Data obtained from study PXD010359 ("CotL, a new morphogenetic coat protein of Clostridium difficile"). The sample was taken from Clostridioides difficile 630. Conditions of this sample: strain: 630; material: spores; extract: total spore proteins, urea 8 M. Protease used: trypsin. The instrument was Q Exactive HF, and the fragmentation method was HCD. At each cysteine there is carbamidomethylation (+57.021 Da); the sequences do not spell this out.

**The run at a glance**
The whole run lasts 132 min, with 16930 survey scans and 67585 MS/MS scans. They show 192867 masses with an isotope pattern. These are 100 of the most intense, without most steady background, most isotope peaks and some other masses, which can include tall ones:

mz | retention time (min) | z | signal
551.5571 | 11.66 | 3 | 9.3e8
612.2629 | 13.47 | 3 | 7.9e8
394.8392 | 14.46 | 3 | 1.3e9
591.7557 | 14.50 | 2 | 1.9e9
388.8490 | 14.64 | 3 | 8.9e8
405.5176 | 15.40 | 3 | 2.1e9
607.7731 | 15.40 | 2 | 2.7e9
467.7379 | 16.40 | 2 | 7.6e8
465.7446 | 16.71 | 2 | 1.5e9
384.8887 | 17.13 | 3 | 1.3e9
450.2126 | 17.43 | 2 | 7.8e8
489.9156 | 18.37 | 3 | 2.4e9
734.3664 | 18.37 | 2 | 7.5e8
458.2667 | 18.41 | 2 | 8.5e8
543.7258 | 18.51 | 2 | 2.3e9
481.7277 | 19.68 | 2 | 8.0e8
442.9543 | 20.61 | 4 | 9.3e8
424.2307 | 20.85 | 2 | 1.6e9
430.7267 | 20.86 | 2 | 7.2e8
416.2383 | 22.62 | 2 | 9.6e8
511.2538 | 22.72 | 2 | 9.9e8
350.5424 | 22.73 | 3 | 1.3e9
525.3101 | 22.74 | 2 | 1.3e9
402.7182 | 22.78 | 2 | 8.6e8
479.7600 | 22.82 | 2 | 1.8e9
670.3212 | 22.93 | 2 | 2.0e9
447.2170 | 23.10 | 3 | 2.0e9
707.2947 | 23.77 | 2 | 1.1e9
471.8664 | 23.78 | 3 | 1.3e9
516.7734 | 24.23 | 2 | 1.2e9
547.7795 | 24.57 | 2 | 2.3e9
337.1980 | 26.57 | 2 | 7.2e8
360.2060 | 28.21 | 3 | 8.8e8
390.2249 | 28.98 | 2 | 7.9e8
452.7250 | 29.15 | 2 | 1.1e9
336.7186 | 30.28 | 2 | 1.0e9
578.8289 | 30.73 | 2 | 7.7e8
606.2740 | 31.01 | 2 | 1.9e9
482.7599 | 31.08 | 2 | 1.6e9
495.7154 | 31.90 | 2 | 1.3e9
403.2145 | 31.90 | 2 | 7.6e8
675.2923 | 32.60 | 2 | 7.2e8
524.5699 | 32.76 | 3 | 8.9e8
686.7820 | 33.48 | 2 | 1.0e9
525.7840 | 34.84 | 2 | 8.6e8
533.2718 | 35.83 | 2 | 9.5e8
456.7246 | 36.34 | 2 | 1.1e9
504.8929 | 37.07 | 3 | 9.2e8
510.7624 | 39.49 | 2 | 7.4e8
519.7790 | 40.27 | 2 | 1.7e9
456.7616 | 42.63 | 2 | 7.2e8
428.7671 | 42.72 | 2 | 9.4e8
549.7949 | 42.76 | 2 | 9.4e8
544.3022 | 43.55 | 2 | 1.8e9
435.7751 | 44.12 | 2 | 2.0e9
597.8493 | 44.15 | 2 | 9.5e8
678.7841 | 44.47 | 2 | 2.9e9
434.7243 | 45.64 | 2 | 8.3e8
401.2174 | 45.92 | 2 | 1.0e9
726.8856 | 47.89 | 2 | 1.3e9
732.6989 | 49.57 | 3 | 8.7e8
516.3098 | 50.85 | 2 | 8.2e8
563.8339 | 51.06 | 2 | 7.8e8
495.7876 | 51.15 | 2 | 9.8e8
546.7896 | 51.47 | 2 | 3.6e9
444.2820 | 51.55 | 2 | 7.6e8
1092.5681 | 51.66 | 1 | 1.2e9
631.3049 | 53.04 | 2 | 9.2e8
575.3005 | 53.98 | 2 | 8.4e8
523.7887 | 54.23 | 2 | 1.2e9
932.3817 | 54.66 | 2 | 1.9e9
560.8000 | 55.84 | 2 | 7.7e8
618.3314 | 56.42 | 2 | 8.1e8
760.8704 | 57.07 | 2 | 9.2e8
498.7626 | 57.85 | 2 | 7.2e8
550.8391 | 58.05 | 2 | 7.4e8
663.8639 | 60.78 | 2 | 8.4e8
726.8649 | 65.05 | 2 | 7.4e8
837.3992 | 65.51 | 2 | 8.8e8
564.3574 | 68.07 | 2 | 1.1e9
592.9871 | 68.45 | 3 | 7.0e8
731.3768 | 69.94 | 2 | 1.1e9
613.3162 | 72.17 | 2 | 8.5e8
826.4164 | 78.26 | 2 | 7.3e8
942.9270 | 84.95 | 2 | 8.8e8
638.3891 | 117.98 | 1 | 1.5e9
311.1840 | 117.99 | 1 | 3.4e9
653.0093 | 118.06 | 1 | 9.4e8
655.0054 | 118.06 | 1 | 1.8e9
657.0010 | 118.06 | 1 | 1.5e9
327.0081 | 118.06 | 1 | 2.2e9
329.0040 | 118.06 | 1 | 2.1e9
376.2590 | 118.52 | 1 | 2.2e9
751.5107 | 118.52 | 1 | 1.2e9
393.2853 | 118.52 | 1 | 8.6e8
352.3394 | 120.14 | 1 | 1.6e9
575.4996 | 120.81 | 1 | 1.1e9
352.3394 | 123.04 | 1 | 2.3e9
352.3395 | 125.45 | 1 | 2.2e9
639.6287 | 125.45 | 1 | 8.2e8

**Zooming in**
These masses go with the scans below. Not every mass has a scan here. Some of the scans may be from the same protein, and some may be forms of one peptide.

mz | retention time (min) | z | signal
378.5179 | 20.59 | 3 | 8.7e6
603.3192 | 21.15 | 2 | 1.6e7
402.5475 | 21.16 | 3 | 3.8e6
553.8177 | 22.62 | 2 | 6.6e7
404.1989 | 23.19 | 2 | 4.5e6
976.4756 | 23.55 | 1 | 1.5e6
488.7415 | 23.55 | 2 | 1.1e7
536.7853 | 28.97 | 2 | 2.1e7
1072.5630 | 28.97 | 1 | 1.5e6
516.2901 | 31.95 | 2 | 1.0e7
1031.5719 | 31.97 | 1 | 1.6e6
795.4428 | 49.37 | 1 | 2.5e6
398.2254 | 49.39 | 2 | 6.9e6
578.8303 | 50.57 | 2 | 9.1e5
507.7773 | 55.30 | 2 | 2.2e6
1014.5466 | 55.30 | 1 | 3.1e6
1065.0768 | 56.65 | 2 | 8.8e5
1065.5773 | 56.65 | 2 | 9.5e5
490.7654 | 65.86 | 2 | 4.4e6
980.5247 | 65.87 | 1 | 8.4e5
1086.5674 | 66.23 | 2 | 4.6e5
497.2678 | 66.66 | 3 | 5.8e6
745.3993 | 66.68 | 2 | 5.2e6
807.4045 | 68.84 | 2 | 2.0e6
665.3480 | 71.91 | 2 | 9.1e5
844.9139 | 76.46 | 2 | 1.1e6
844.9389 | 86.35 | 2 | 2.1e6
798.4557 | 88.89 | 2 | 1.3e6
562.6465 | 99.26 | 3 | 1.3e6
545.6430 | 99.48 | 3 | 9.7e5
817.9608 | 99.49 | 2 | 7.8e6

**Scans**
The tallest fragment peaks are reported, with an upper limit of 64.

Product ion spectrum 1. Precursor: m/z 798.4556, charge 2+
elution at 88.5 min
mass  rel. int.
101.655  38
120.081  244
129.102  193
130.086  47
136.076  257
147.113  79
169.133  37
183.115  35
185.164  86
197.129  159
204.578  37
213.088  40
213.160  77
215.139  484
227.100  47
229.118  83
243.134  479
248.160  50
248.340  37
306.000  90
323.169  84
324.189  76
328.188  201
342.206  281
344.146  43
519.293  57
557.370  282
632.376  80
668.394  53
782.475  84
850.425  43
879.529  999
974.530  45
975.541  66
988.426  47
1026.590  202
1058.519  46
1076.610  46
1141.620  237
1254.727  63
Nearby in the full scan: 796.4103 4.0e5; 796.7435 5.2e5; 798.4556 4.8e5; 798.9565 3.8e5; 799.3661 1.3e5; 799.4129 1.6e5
Labelled peaks:
y(1)	147.113
y(2)	248.160
y(5)	557.370
y(7)	782.475
y(8)	879.529
y(9)	1026.590
y(10)	1141.620
y(11)	1254.727
b(2)	243.134
b(3)	342.206
y(1)-H2O	129.102
y(1)-NH3	130.086
y(6)-NH3	668.394
b(3)-H2O	324.189
a(2)	215.139
int. PV-CO	169.133
int. IV-CO	185.164
int. PV	197.129
int. IV	213.160
int. ID	229.118
int. PPQ	323.169
int. VID	328.188
int. PPQPV	519.293
int. PPQPVI	632.376
imm(F)	120.081
Likeliest peptide: EIVIDFPPQPVITK
Confidence: 99%
From: Band 7 domain-containing protein (CD630_08810, Q18A72)

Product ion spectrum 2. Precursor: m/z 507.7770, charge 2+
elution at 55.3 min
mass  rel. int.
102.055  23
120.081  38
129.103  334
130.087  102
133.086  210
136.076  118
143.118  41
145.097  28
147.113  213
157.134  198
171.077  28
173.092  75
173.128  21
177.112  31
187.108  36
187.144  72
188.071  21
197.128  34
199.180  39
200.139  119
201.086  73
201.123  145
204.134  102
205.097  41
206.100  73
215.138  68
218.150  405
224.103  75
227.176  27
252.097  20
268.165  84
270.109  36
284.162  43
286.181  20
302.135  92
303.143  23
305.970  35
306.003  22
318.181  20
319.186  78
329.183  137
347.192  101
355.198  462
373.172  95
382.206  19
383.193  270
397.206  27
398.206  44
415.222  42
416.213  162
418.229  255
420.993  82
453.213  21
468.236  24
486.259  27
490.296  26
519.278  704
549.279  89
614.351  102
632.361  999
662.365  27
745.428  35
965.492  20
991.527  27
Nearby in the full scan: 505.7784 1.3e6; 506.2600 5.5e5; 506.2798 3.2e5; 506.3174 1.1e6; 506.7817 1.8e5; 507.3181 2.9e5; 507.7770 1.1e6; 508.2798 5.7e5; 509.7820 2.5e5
Labelled peaks:
y(1)	147.113
y(2)	218.150
y(3)	347.192
y(4)	418.229
y(5)	519.278
y(6)	632.361
b(3)	270.109
b(4)	383.193
y(1)-H2O	129.103
y(1)-NH3	130.087
y(2)-H2O	200.139
y(2)-NH3	201.123
y(3)-H2O	329.183
y(6)-H2O	614.351
b(3)-H2O	252.097
a(2)	171.077
a(4)	355.198
int. TA-CO	145.097
int. TA	173.092
int. LT-CO	187.144
int. LT-H2O	197.128
int. IL-CO	199.180
int. AE	201.086
int. LT	215.138
int. IL	227.176
int. TAE	302.135
int. TAEA	373.172
int. LTAE	415.222
imm(E)	102.055
Likeliest peptide: [Gln->pyro-Glu]-QSAILTAEAK
Confidence: 99%
From: Band 7 domain-containing protein (CD630_08810, Q18A72)

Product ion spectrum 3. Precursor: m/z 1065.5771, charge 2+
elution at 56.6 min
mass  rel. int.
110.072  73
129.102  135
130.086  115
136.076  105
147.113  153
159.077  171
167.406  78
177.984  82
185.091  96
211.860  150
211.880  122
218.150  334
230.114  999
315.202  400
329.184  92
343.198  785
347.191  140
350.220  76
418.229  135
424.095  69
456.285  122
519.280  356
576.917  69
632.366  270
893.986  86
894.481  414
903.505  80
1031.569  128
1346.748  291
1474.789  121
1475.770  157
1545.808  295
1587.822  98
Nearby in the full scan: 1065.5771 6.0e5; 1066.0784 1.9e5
Labelled peaks:
y(1)	147.113
y(2)	218.150
y(3)	347.191
y(4)	418.229
y(5)	519.280
y(6)	632.366
y(9)	903.505
y(10)	1031.569
y(14)	1474.789
y(15)	1545.808
y(17)++	893.986
b(2)	159.077
b(3)	230.114
b(4)	343.198
b(5)	456.285
y(1)-H2O	129.102
y(1)-NH3	130.086
y(3)-H2O	329.184
a(4)	315.202
y(17)++ M+1	894.481
Likeliest peptide: SAAILQAEGEKQSAILTAEAK picked at isotope +1
Confidence: 99%
From: Band 7 domain-containing protein (CD630_08810, Q18A72)

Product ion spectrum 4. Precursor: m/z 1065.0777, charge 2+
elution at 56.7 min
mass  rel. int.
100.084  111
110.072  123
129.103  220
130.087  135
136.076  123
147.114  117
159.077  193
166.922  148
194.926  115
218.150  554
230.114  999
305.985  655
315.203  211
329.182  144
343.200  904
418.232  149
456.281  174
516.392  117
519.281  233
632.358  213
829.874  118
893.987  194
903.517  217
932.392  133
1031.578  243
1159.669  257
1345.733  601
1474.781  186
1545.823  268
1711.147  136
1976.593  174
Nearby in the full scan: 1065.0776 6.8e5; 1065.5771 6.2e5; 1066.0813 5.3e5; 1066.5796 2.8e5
Compared with scan 2, the neutral mass is about 1114.60 Da heavier. The peaks in common include scan 2's y(1), y(2), y(4), y(5) and y(6).
Labelled peaks:
y(1)	147.114
y(2)	218.150
y(4)	418.232
y(5)	519.281
y(6)	632.358
y(9)	903.517
y(10)	1031.578
y(11)	1159.669
y(13)	1345.733
y(14)	1474.781
y(15)	1545.823
y(17)++	893.987
b(2)	159.077
b(3)	230.114
b(4)	343.200
b(5)	456.281
y(1)-H2O	129.103
y(1)-NH3	130.087
y(3)-H2O	329.182
a(4)	315.203
Likeliest peptide: SAAILQAEGEKQSAILTAEAK
Confidence: 99%
From: Band 7 domain-containing protein (CD630_08810, Q18A72)

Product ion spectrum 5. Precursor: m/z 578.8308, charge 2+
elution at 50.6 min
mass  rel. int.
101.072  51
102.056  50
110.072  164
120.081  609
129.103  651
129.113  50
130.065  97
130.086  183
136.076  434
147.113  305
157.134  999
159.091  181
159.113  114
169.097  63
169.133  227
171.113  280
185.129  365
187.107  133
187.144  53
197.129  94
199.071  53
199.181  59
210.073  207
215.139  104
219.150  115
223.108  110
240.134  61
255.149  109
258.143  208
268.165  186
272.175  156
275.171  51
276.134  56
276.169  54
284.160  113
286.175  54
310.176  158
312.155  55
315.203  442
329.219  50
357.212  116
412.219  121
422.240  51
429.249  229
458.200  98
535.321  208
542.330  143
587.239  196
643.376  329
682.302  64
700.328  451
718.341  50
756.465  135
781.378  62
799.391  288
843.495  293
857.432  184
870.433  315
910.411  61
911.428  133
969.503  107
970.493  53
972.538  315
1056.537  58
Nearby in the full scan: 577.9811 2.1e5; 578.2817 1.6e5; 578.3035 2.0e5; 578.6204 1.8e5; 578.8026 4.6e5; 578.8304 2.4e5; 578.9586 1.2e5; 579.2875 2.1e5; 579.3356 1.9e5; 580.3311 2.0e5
Labelled peaks:
y(1)	147.113
y(3)	315.203
y(4)	429.249
y(5)	542.330
y(6)	643.376
y(7)	756.465
y(8)	843.495
y(9)	972.538
b(2)	185.129
y(1)-H2O	129.103
y(1)-NH3	130.086
y(4)-NH3	412.219
a(2)	157.134
a(3)	286.175
imm(E)	102.056
Likeliest peptide: AIESITINPAK
Confidence: 99%
From: Hydrolase (CD630_01460, Q18CN9)

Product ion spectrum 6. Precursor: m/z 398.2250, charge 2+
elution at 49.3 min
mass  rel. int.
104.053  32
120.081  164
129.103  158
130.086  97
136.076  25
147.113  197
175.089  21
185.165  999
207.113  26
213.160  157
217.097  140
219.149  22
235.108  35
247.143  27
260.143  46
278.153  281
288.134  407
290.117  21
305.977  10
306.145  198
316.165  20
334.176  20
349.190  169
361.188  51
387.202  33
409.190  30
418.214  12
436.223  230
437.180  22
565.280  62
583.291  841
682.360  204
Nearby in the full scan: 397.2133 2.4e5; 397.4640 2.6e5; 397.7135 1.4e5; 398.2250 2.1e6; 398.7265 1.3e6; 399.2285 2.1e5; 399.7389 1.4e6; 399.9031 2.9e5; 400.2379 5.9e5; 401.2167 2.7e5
Labelled peaks:
y(1)	147.113
y(2)	278.153
y(3)	349.190
y(4)	436.223
y(5)	583.291
y(6)	682.360
b(2)	213.160
y(1)-H2O	129.103
y(1)-NH3	130.086
y(2)-H2O	260.143
y(4)-H2O	418.214
y(5)-H2O	565.280
a(2)	185.165
int. FS-CO	207.113
int. FS-H2O	217.097
int. VF-CO	219.149
int. FS	235.108
int. VF	247.143
int. FSA-H2O	288.134
int. SAM	290.117
int. FSA	306.145
int. VFS-H2O	316.165
int. VFS	334.176
imm(M)	104.053
imm(F)	120.081
Likeliest peptide: LVFSAMK
Confidence: 99%
From: Band 7 domain-containing protein (CD630_08810, Q18A72)

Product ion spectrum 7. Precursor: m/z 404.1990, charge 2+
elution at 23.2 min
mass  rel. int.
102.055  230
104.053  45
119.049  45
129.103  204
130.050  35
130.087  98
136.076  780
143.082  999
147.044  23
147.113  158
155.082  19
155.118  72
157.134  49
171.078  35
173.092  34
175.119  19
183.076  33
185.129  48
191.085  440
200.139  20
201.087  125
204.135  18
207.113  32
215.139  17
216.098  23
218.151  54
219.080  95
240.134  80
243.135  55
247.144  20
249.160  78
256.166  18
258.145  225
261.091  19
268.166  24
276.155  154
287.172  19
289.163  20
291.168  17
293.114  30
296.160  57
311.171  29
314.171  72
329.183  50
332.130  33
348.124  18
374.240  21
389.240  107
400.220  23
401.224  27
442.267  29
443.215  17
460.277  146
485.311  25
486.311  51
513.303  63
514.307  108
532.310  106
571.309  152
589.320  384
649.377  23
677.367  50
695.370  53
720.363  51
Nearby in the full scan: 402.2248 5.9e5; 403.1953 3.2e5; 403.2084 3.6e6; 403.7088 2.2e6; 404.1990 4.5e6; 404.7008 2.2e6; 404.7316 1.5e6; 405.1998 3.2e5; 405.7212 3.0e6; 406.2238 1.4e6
Labelled peaks:
y(1)	147.113
y(2)	276.155
y(3)	389.240
y(4)	460.277
y(5)	589.320
y(6)	720.363
b(2)	219.080
b(3)	348.124
y(1)-H2O	129.103
y(1)-NH3	130.087
y(2)-H2O	258.145
y(4)-H2O	442.267
y(5)-H2O	571.309
a(2)	191.085
int. EAL-H2O	296.160
int. EAL	314.171
int. MEA	332.130
int. EALE	443.215
imm(E)	102.055
imm(M)	104.053
Likeliest peptide: SMEALEK
Confidence: 99%
From: Band 7 domain-containing protein (CD630_08810, Q18A72)

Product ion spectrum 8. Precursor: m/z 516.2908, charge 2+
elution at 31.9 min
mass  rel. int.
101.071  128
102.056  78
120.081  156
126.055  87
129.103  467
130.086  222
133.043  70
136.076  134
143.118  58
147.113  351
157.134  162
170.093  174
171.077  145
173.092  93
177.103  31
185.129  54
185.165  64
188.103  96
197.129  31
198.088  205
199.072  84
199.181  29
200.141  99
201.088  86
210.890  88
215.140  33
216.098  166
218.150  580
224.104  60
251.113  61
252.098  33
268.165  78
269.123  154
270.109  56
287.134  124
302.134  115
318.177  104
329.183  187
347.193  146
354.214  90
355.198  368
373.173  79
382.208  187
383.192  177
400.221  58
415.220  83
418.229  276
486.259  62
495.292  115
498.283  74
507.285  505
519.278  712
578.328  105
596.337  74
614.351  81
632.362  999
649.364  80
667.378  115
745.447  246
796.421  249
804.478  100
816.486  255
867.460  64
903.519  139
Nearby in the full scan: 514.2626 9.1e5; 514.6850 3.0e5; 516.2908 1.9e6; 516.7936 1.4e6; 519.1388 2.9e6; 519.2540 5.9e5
Compared with scan 2, this peptide measures about 17.03 Da heavier. The peaks in common include scan 2's y(1), y(2), y(3), y(4), y(5) and y(6). Shifted by that mass: that scan's b(3) to 287.134, b(4) to 400.221.
Labelled peaks:
y(1)	147.113
y(2)	218.150
y(3)	347.193
y(4)	418.229
y(5)	519.278
y(6)	632.362
y(7)	745.447
y(8)	816.486
y(9)	903.519
b(2)	216.098
b(3)	287.134
b(4)	400.221
b(6)	614.351
y(1)-H2O	129.103
y(1)-NH3	130.086
y(2)-H2O	200.141
y(3)-H2O	329.183
b(2)-H2O	198.088
b(2)-NH3	199.072
b(3)-H2O	269.123
b(3)-NH3	270.109
b(4)-H2O	382.208
b(4)-NH3	383.192
b(5)-H2O	495.292
b(6)-H2O	596.337
b(7)-H2O	667.378
b(8)-H2O	796.421
b(9)-H2O	867.460
a(1)	101.071
a(2)	188.103
precursor-H2O++	507.285
int. AI-CO	157.134
int. TA	173.092
int. AI	185.129
int. LT-H2O	197.129
int. AE	201.088
int. LT	215.140
int. TAE	302.134
int. TAEA	373.173
int. LTAE	415.220
imm(E)	102.056
Likeliest peptide: QSAILTAEAK
Confidence: 99%
From: Band 7 domain-containing protein (CD630_08810, Q18A72)

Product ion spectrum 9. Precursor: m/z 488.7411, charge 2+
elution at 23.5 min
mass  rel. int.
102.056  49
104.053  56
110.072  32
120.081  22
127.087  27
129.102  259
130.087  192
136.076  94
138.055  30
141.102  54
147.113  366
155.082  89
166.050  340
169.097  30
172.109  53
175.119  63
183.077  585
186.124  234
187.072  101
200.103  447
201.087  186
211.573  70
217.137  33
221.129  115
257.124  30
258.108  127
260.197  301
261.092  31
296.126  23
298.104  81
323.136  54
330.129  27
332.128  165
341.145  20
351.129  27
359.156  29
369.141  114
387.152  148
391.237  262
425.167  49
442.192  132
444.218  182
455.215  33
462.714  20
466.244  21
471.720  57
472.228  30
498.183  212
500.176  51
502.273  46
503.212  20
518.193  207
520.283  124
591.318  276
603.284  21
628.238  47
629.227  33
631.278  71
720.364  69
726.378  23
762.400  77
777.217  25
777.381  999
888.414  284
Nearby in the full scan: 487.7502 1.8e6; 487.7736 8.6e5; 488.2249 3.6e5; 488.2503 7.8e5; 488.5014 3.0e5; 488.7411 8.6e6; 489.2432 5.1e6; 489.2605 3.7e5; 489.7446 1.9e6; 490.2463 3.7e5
Labelled peaks:
y(1)	147.113
y(2)	260.197
y(3)	391.237
y(4)	520.283
y(5)	591.318
y(6)	720.364
y(7)	777.381
b(2)	200.103
b(3)	257.124
y(1)-H2O	129.102
y(1)-NH3	130.087
y(4)-H2O	502.273
y(8)-NH3	888.414
y(8)-H2O++	444.218
b(2)-NH3	183.077
b(4)-NH3	369.141
a(2)	172.109
int. GE	187.072
int. EA	201.087
int. GEA	258.108
int. EM	261.092
int. EAE	330.129
int. AEM	332.128
int. GEAE	387.152
imm(E)	102.056
imm(M)	104.053
Likeliest peptide: AQGEAEMIK
Confidence: 99%
From: Band 7 domain-containing protein (CD630_08810, Q18A72)

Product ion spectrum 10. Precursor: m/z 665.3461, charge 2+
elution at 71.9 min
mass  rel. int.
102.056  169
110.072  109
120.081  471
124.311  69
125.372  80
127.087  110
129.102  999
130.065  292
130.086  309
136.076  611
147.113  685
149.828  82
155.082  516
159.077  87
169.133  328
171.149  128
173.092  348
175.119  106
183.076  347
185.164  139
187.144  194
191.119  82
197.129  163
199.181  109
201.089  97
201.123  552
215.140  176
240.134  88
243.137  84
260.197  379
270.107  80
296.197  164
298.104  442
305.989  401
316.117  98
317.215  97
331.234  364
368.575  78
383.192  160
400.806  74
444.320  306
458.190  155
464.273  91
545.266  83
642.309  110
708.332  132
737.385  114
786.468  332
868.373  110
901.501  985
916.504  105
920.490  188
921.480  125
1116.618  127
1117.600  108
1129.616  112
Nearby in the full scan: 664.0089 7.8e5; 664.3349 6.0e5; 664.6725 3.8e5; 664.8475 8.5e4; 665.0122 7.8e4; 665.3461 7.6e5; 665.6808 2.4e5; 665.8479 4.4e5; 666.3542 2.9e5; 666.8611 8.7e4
Labelled peaks:
y(1)	147.113
y(2)	260.197
y(3)	331.234
y(4)	444.320
y(7)	786.468
y(8)	901.501
y(10)	1129.616
b(2)	201.089
b(3)	316.117
y(1)-H2O	129.102
y(1)-NH3	130.086
b(2)-H2O	183.076
b(3)-H2O	298.104
b(8)-H2O	868.373
a(1)	102.056
a(2)	173.092
int. IDN[Deamidated]N	458.190
Likeliest peptide: EADIDN[Deamidated]NILALK
Confidence: 50%
Competing matches: EADIDNN[Deamidated]ILALK - 45%
Positional isomers that this scan does not fully resolve.
From: Band 7 domain-containing protein (CD630_08810, Q18A72)

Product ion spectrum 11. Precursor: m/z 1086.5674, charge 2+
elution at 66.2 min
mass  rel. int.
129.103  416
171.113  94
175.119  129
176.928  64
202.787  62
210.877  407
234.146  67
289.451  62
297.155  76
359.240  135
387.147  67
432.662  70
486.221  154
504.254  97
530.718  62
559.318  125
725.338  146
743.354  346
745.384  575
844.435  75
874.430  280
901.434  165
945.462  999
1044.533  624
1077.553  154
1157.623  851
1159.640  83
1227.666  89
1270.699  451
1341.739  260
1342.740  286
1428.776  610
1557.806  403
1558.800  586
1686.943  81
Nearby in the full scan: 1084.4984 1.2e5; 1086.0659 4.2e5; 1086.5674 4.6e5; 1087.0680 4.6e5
Labelled peaks:
y(1)	175.119
y(3)	359.240
y(5)	559.318
y(7)	745.384
y(8)	874.430
y(9)	945.462
y(10)	1044.533
y(11)	1157.623
y(12)	1270.699
y(13)	1341.739
y(14)	1428.776
y(15)	1557.806
b(2)	171.113
b(5)	486.221
b(7)	743.354
b(9)	901.434
b(7)-H2O	725.338
precursor-NH3++	1077.553
y(13) M+1	1342.740
y(15) M+1	1558.800
Likeliest peptide: VAEGEKESAILVAEGEAEAIR picked at isotope +1
Confidence: 99%
From: Band 7 domain-containing protein (CD630_08810, Q18A72)

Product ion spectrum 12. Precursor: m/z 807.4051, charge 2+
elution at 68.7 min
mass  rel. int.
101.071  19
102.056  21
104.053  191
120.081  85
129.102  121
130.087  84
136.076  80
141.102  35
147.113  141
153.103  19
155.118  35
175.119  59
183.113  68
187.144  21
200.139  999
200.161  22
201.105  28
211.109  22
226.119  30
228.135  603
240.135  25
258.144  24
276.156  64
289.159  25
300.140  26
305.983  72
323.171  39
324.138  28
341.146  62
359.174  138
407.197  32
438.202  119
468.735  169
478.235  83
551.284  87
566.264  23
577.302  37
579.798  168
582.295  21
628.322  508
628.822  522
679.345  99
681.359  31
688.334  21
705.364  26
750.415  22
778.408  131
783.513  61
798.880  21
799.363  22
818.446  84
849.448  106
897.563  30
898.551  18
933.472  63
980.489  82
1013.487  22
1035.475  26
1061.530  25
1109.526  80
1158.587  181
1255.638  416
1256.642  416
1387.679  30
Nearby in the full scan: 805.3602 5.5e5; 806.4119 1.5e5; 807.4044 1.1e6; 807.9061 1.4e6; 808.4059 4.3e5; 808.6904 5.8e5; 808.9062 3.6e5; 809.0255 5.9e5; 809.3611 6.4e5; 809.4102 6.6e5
Labelled peaks:
y(1)	147.113
y(2)	276.156
y(3)	407.197
y(4)	478.235
y(5)	577.302
y(6)	705.364
y(7)	818.446
y(8)	933.472
y(9)	1061.530
y(10)	1158.587
y(10)++	579.798
y(11)	1255.638
y(11)++	628.322
b(2)	228.135
b(3)	359.174
y(1)-H2O	129.102
y(1)-NH3	130.087
y(2)-H2O	258.144
y(6)-NH3	688.334
b(2)-NH3	211.109
a(2)	200.139
int. PQ	226.119
int. PPQ	323.171
int. PQD	341.146
int. PPQD	438.202
int. PPQDI	551.284
int. PPQDIQ	679.345
int. PQDIQV	681.359
imm(Q)	101.071
imm(E)	102.056
imm(M)	104.053
y(11)++ M+1	628.822
y(11) M+1	1256.642
Likeliest peptide: NIMPPQDIQVAMEK
Confidence: 99%
From: Band 7 domain-containing protein (CD630_08810, Q18A72)

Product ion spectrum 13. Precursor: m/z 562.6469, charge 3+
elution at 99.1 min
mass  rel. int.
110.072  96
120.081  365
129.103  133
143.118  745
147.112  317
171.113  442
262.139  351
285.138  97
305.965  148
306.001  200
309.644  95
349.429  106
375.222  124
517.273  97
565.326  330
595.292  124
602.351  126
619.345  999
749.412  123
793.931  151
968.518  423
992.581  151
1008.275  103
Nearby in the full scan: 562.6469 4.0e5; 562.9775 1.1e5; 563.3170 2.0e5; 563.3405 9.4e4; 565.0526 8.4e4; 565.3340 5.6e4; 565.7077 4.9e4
Labelled peaks:
y(1)	147.112
y(2)	262.139
y(3)	375.222
y(5)	619.345
y(8)	992.581
y(9)++	565.326
y(14)++	793.931
b(2)	171.113
y(1)-H2O	129.103
y(13)-H2O++	749.412
a(2)	143.118
imm(H)	110.072
imm(F)	120.081
Likeliest peptide: VAETGVHFLIPFLDK
Confidence: 99%
From: Band 7 domain-containing protein (CD630_08810, Q18A72)

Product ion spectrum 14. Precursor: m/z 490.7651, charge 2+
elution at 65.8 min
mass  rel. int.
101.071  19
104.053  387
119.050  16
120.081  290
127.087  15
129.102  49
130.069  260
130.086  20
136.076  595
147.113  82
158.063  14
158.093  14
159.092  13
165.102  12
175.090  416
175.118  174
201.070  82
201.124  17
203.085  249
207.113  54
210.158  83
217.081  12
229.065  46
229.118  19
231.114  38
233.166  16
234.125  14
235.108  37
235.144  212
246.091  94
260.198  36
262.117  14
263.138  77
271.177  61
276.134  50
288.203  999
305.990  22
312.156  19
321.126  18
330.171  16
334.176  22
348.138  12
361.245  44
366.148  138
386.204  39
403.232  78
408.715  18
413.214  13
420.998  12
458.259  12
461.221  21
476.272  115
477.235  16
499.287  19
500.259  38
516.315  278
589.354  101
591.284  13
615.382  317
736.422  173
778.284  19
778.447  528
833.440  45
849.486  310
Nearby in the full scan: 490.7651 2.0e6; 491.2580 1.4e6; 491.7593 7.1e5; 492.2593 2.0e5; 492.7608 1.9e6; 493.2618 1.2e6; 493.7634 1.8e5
Labelled peaks:
y(1)	175.118
y(2)	288.203
y(3)	403.232
y(4)	516.315
y(5)	615.382
y(6)	778.447
y(7)	849.486
b(2)	203.085
b(3)	366.148
y(1)-NH3	158.093
y(2)-NH3	271.177
y(3)-NH3	386.204
y(4)-NH3	499.287
b(3)-H2O	348.138
a(2)	175.090
int. ID-CO	201.124
int. AY-CO	207.113
int. ID	229.118
int. AY	235.108
int. YV-CO	235.144
int. YV	263.138
int. AYV	334.176
imm(M)	104.053
imm(Y)	136.076
Likeliest peptide: MAYVIDLR
Confidence: 99%
From: Band 7 domain-containing protein (CD630_08810, Q18A72)

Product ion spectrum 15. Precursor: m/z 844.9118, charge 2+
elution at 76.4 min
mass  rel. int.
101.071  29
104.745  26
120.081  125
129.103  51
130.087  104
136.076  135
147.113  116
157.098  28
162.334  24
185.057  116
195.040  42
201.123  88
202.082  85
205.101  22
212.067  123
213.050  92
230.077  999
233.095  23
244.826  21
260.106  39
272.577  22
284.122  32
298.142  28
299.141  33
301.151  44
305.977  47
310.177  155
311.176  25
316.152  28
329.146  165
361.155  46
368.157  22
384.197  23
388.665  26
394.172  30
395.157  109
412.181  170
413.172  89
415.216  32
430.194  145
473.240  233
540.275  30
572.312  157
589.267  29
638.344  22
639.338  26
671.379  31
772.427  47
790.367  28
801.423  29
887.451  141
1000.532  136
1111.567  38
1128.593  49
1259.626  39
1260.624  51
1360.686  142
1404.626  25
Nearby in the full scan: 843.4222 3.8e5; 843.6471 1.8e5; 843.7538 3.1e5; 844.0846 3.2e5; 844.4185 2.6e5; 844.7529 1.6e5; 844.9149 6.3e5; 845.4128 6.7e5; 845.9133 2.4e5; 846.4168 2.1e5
Labelled peaks:
y(1)	147.113
y(2)	310.177
y(3)	473.240
y(4)	572.312
y(5)	671.379
y(6)	772.427
y(7)	887.451
y(8)	1000.532
y(9)	1128.593
y(10)	1259.626
y(11)	1360.686
b(2)	230.077
b(3)	329.146
b(4)	430.194
y(1)-H2O	129.103
y(1)-NH3	130.087
y(9)-NH3	1111.567
b(2)-H2O	212.067
b(2)-NH3	213.050
b(4)-H2O	412.181
b(4)-NH3	413.172
a(2)	202.082
a(3)	301.151
int. VT	201.123
int. TM-CO	205.101
int. TM	233.095
int. MQ	260.106
int. DTV-H2O	298.142
int. DTV	316.152
int. TMQ	361.155
int. DTVV	415.216
imm(Q)	101.071
imm(Y)	136.076
y(10) M+1	1260.624
Likeliest peptide: DNVTMQIDTVVYYK
Confidence: 99%
From: Band 7 domain-containing protein (CD630_08810, Q18A72)

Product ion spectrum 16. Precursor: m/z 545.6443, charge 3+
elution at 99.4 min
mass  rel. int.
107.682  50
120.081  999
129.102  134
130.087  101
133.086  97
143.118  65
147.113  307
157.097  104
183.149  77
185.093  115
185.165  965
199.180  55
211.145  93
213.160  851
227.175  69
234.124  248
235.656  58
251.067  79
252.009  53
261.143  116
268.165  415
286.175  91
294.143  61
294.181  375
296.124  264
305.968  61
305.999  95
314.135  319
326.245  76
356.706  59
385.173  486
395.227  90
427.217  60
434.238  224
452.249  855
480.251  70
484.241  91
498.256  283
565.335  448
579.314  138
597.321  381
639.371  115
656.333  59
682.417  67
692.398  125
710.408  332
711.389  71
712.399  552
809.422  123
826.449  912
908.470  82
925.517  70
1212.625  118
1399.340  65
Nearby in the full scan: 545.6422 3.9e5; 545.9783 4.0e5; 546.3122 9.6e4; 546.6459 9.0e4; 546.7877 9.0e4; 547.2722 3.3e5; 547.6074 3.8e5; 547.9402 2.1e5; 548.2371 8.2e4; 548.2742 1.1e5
Labelled peaks:
y(1)	147.113
y(2)	294.181
y(3)	395.227
y(4)	452.249
y(5)	565.335
y(6)	712.399
y(6)++	356.706
y(7)	826.449
y(8)	925.517
y(11)	1212.625
b(2)	213.160
b(3)	326.245
b(6)	639.371
b(7)	710.408
y(1)-H2O	129.102
y(1)-NH3	130.087
y(4)-H2O	434.238
y(7)-NH3	809.422
b(7)-H2O	692.398
a(2)	185.165
a(7)	682.417
int. PS-CO	157.097
int. LP-CO	183.149
int. PS	185.093
int. LP	211.145
int. PSE-H2O	296.124
int. PSE	314.135
int. PSEA	385.173
int. LPSE	427.217
int. PSEAV	484.241
imm(F)	120.081
Likeliest peptide: LVLPSEAVNFLGTFK
Confidence: 99%
From: Band 7 domain-containing protein (CD630_08810, Q18A72)

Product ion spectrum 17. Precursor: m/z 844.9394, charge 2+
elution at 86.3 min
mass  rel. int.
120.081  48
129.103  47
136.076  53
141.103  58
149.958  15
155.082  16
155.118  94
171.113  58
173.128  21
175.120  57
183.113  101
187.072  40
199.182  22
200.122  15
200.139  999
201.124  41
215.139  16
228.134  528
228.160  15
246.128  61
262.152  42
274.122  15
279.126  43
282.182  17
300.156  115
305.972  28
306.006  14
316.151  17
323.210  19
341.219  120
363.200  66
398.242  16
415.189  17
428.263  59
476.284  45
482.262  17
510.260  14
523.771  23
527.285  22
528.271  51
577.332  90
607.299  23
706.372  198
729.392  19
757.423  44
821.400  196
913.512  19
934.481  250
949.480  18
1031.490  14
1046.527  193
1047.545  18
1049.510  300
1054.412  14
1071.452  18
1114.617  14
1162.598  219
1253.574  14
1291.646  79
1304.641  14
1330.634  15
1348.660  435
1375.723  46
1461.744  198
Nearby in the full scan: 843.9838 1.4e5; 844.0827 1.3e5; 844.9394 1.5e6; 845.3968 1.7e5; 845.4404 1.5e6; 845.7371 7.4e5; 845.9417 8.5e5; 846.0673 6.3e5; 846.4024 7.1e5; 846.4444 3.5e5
Labelled peaks:
y(1)	175.120
y(2)	262.152
y(3)	363.200
y(4)	476.284
y(5)	577.332
y(6)	706.372
y(7)	821.400
y(8)	934.481
y(9)	1049.510
y(10)	1162.598
y(11)	1291.646
y(12)	1348.660
y(13)	1461.744
b(2)	228.134
b(3)	341.219
b(4)	398.242
b(5)	527.285
y(9)-H2O	1031.490
y(12)-H2O	1330.634
b(3)-H2O	323.210
b(5)-NH3	510.260
a(2)	200.139
int. IG	171.113
int. GE	187.072
int. TL	215.139
int. IGE	300.156
Likeliest peptide: NIIGELDLDETLTSR
Confidence: 99%
From: Band 7 domain-containing protein (CD630_08810, Q18A72)

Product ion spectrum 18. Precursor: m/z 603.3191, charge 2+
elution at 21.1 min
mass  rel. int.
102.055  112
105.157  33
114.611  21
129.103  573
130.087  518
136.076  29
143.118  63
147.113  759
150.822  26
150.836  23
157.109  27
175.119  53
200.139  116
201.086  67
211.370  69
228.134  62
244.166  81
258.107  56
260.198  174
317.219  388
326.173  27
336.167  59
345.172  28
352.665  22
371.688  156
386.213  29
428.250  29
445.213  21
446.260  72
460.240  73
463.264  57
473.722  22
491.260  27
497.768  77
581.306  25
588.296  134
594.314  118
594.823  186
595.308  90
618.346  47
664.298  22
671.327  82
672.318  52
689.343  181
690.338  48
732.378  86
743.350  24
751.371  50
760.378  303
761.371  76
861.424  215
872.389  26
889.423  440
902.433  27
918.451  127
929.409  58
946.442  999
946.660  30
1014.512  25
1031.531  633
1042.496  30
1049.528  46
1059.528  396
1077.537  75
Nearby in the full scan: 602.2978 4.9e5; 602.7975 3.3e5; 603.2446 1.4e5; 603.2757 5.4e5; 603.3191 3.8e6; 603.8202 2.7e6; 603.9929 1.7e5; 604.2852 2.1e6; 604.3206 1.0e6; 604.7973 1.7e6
Labelled peaks:
y(1)	147.113
y(2)	260.198
y(3)	317.219
y(4)	446.260
y(6)	618.346
y(10)	1049.528
b(3)	386.213
b(5)	588.296
b(6)	689.343
b(6)++	345.172
b(7)	760.378
b(8)	889.423
b(8)++	445.213
b(9)	946.442
b(9)++	473.722
b(10)	1059.528
y(1)-H2O	129.103
y(1)-NH3	130.087
y(4)-H2O	428.250
y(10)-H2O	1031.531
b(6)-H2O	671.327
b(6)-NH3	672.318
b(6)-H2O++	336.167
b(7)-NH3	743.350
b(7)-H2O++	371.688
b(8)-NH3	872.389
b(9)-NH3	929.409
b(10)-NH3	1042.496
a(7)	732.378
a(8)	861.424
a(9)	918.451
precursor-H2O++	594.314
int. AE	201.086
int. AEG	258.107
imm(E)	102.055
Likeliest peptide: RTQMATAEGLK
Confidence: 99%
From: Band 7 domain-containing protein (CD630_08810, Q18A72)

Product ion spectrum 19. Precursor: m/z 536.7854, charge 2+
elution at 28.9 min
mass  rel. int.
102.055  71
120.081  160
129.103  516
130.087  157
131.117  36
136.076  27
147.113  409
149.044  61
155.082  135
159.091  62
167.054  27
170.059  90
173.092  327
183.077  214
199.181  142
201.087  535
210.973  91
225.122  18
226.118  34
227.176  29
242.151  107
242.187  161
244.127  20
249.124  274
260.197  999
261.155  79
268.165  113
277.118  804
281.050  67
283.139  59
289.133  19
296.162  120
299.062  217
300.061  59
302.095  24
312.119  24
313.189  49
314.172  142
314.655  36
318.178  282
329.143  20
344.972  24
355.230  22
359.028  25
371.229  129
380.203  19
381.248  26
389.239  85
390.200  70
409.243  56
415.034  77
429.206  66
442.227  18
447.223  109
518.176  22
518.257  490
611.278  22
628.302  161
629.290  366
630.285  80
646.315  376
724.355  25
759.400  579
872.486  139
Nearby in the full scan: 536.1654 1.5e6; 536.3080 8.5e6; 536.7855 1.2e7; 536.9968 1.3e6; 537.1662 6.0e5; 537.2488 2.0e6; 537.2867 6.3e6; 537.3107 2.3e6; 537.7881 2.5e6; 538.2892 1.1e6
Labelled peaks:
y(1)	147.113
y(2)	261.155
y(3)	318.178
y(4)	447.223
y(5)	518.257
y(6)	646.315
y(7)	759.400
y(7)++	380.203
y(8)	872.486
b(2)	201.087
b(3)	314.172
y(1)-H2O	129.103
y(1)-NH3	130.087
y(2)-NH3	244.127
y(4)-H2O	429.206
y(6)-H2O	628.302
y(6)-NH3	629.290
y(6)-H2O++	314.655
b(2)-H2O	183.077
b(3)-H2O	296.162
b(4)-H2O	409.243
a(1)	102.055
a(2)	173.092
int. IL-CO	199.181
int. IL	227.176
int. LQ	242.151
int. LQA	313.189
int. QAE	329.143
int. LQAE	442.227
Likeliest peptide: EAILQAEGNK
Confidence: 99%
From: Band 7 domain-containing protein (CD630_08810, Q18A72)

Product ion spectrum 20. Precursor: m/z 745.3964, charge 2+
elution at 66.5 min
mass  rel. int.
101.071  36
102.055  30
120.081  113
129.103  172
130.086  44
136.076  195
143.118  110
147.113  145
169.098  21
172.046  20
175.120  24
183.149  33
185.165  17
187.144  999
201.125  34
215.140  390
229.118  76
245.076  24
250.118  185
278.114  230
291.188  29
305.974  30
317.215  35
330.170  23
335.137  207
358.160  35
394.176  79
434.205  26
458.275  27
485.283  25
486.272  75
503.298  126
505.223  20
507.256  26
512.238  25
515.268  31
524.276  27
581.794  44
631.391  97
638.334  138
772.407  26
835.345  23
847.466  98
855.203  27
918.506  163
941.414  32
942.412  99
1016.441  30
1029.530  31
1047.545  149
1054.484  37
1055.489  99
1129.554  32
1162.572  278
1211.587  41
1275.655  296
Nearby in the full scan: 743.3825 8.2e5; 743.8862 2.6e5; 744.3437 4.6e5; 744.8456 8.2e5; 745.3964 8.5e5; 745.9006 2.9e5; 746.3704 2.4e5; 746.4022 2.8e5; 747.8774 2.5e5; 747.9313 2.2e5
Labelled peaks:
y(1)	147.113
y(3)	317.215
y(4)	503.298
y(5)	631.391
y(7)	847.466
y(8)	918.506
y(9)	1047.545
y(9)++	524.276
y(10)	1162.572
y(10)++	581.794
y(11)	1275.655
y(11)++	638.334
b(2)	215.140
y(1)-H2O	129.103
y(1)-NH3	130.086
y(4)-H2O	485.283
y(4)-NH3	486.272
y(9)-H2O	1029.530
y(9)-H2O++	515.268
a(2)	187.144
int. LD-CO	201.125
int. LD	229.118
int. DE	245.076
int. LDE	358.160
imm(E)	102.055
Likeliest peptide: TILDEATDKWGIK
Confidence: 99%
From: Band 7 domain-containing protein (CD630_08810, Q18A72)

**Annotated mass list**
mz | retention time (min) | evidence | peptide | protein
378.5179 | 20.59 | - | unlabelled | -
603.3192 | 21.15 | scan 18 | RTQMATAEGLK | Band 7 domain-containing protein (Q18A72)
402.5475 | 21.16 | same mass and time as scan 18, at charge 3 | RTQMATAEGLK | Band 7 domain-containing protein (Q18A72)
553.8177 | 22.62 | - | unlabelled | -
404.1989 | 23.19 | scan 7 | SMEALEK | Band 7 domain-containing protein (Q18A72)
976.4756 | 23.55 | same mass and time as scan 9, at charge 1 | AQGEAEMIK | Band 7 domain-containing protein (Q18A72)
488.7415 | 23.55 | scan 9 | AQGEAEMIK | Band 7 domain-containing protein (Q18A72)
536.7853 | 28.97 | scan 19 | EAILQAEGNK | Band 7 domain-containing protein (Q18A72)
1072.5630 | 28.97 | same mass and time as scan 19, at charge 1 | EAILQAEGNK | Band 7 domain-containing protein (Q18A72)
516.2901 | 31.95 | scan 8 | QSAILTAEAK | Band 7 domain-containing protein (Q18A72)
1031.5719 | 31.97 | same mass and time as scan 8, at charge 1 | QSAILTAEAK | Band 7 domain-containing protein (Q18A72)
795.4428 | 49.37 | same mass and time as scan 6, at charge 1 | LVFSAMK | Band 7 domain-containing protein (Q18A72)
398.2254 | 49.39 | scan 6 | LVFSAMK | Band 7 domain-containing protein (Q18A72)
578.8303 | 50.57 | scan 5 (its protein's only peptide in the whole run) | AIESITINPAK | Hydrolase (Q18CN9) (rests on one peptide)
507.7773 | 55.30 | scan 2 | [Gln->pyro-Glu]-QSAILTAEAK | Band 7 domain-containing protein (Q18A72)
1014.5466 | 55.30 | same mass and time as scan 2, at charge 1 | [Gln->pyro-Glu]-QSAILTAEAK | Band 7 domain-containing protein (Q18A72)
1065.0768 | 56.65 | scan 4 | SAAILQAEGEKQSAILTAEAK | Band 7 domain-containing protein (Q18A72)
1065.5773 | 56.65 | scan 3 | SAAILQAEGEKQSAILTAEAK picked at isotope +1 | Band 7 domain-containing protein (Q18A72)
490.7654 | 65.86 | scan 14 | MAYVIDLR | Band 7 domain-containing protein (Q18A72)
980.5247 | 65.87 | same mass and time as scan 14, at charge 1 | MAYVIDLR | Band 7 domain-containing protein (Q18A72)
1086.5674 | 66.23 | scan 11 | VAEGEKESAILVAEGEAEAIR picked at isotope +1 | Band 7 domain-containing protein (Q18A72)
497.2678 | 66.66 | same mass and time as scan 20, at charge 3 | TILDEATDKWGIK | Band 7 domain-containing protein (Q18A72)
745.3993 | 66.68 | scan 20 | TILDEATDKWGIK | Band 7 domain-containing protein (Q18A72)
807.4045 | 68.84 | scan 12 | NIMPPQDIQVAMEK | Band 7 domain-containing protein (Q18A72)
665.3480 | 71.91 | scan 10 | EADIDN[Deamidated]NILALK (site uncertain) | Band 7 domain-containing protein (Q18A72)
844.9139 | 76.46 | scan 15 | DNVTMQIDTVVYYK | Band 7 domain-containing protein (Q18A72)
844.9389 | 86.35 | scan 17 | NIIGELDLDETLTSR | Band 7 domain-containing protein (Q18A72)
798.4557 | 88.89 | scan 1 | EIVIDFPPQPVITK | Band 7 domain-containing protein (Q18A72)
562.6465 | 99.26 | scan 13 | VAETGVHFLIPFLDK | Band 7 domain-containing protein (Q18A72)
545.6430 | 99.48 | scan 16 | LVLPSEAVNFLGTFK | Band 7 domain-containing protein (Q18A72)
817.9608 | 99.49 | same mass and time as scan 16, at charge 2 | LVLPSEAVNFLGTFK | Band 7 domain-containing protein (Q18A72)

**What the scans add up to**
- Scans 1, 2, 3, 4, 6, 7, 8, 9, 10, 11, 12, 13, 14, 15, 16, 17, 18, 19 and 20: 17 peptides of Band 7 domain-containing protein (CD630_08810, Q18A72). These scans cover residues 43-93, 121-135, 144-156, 164-177, 187-217, 224-244, 251-296 and 305-319 of its 347 residues.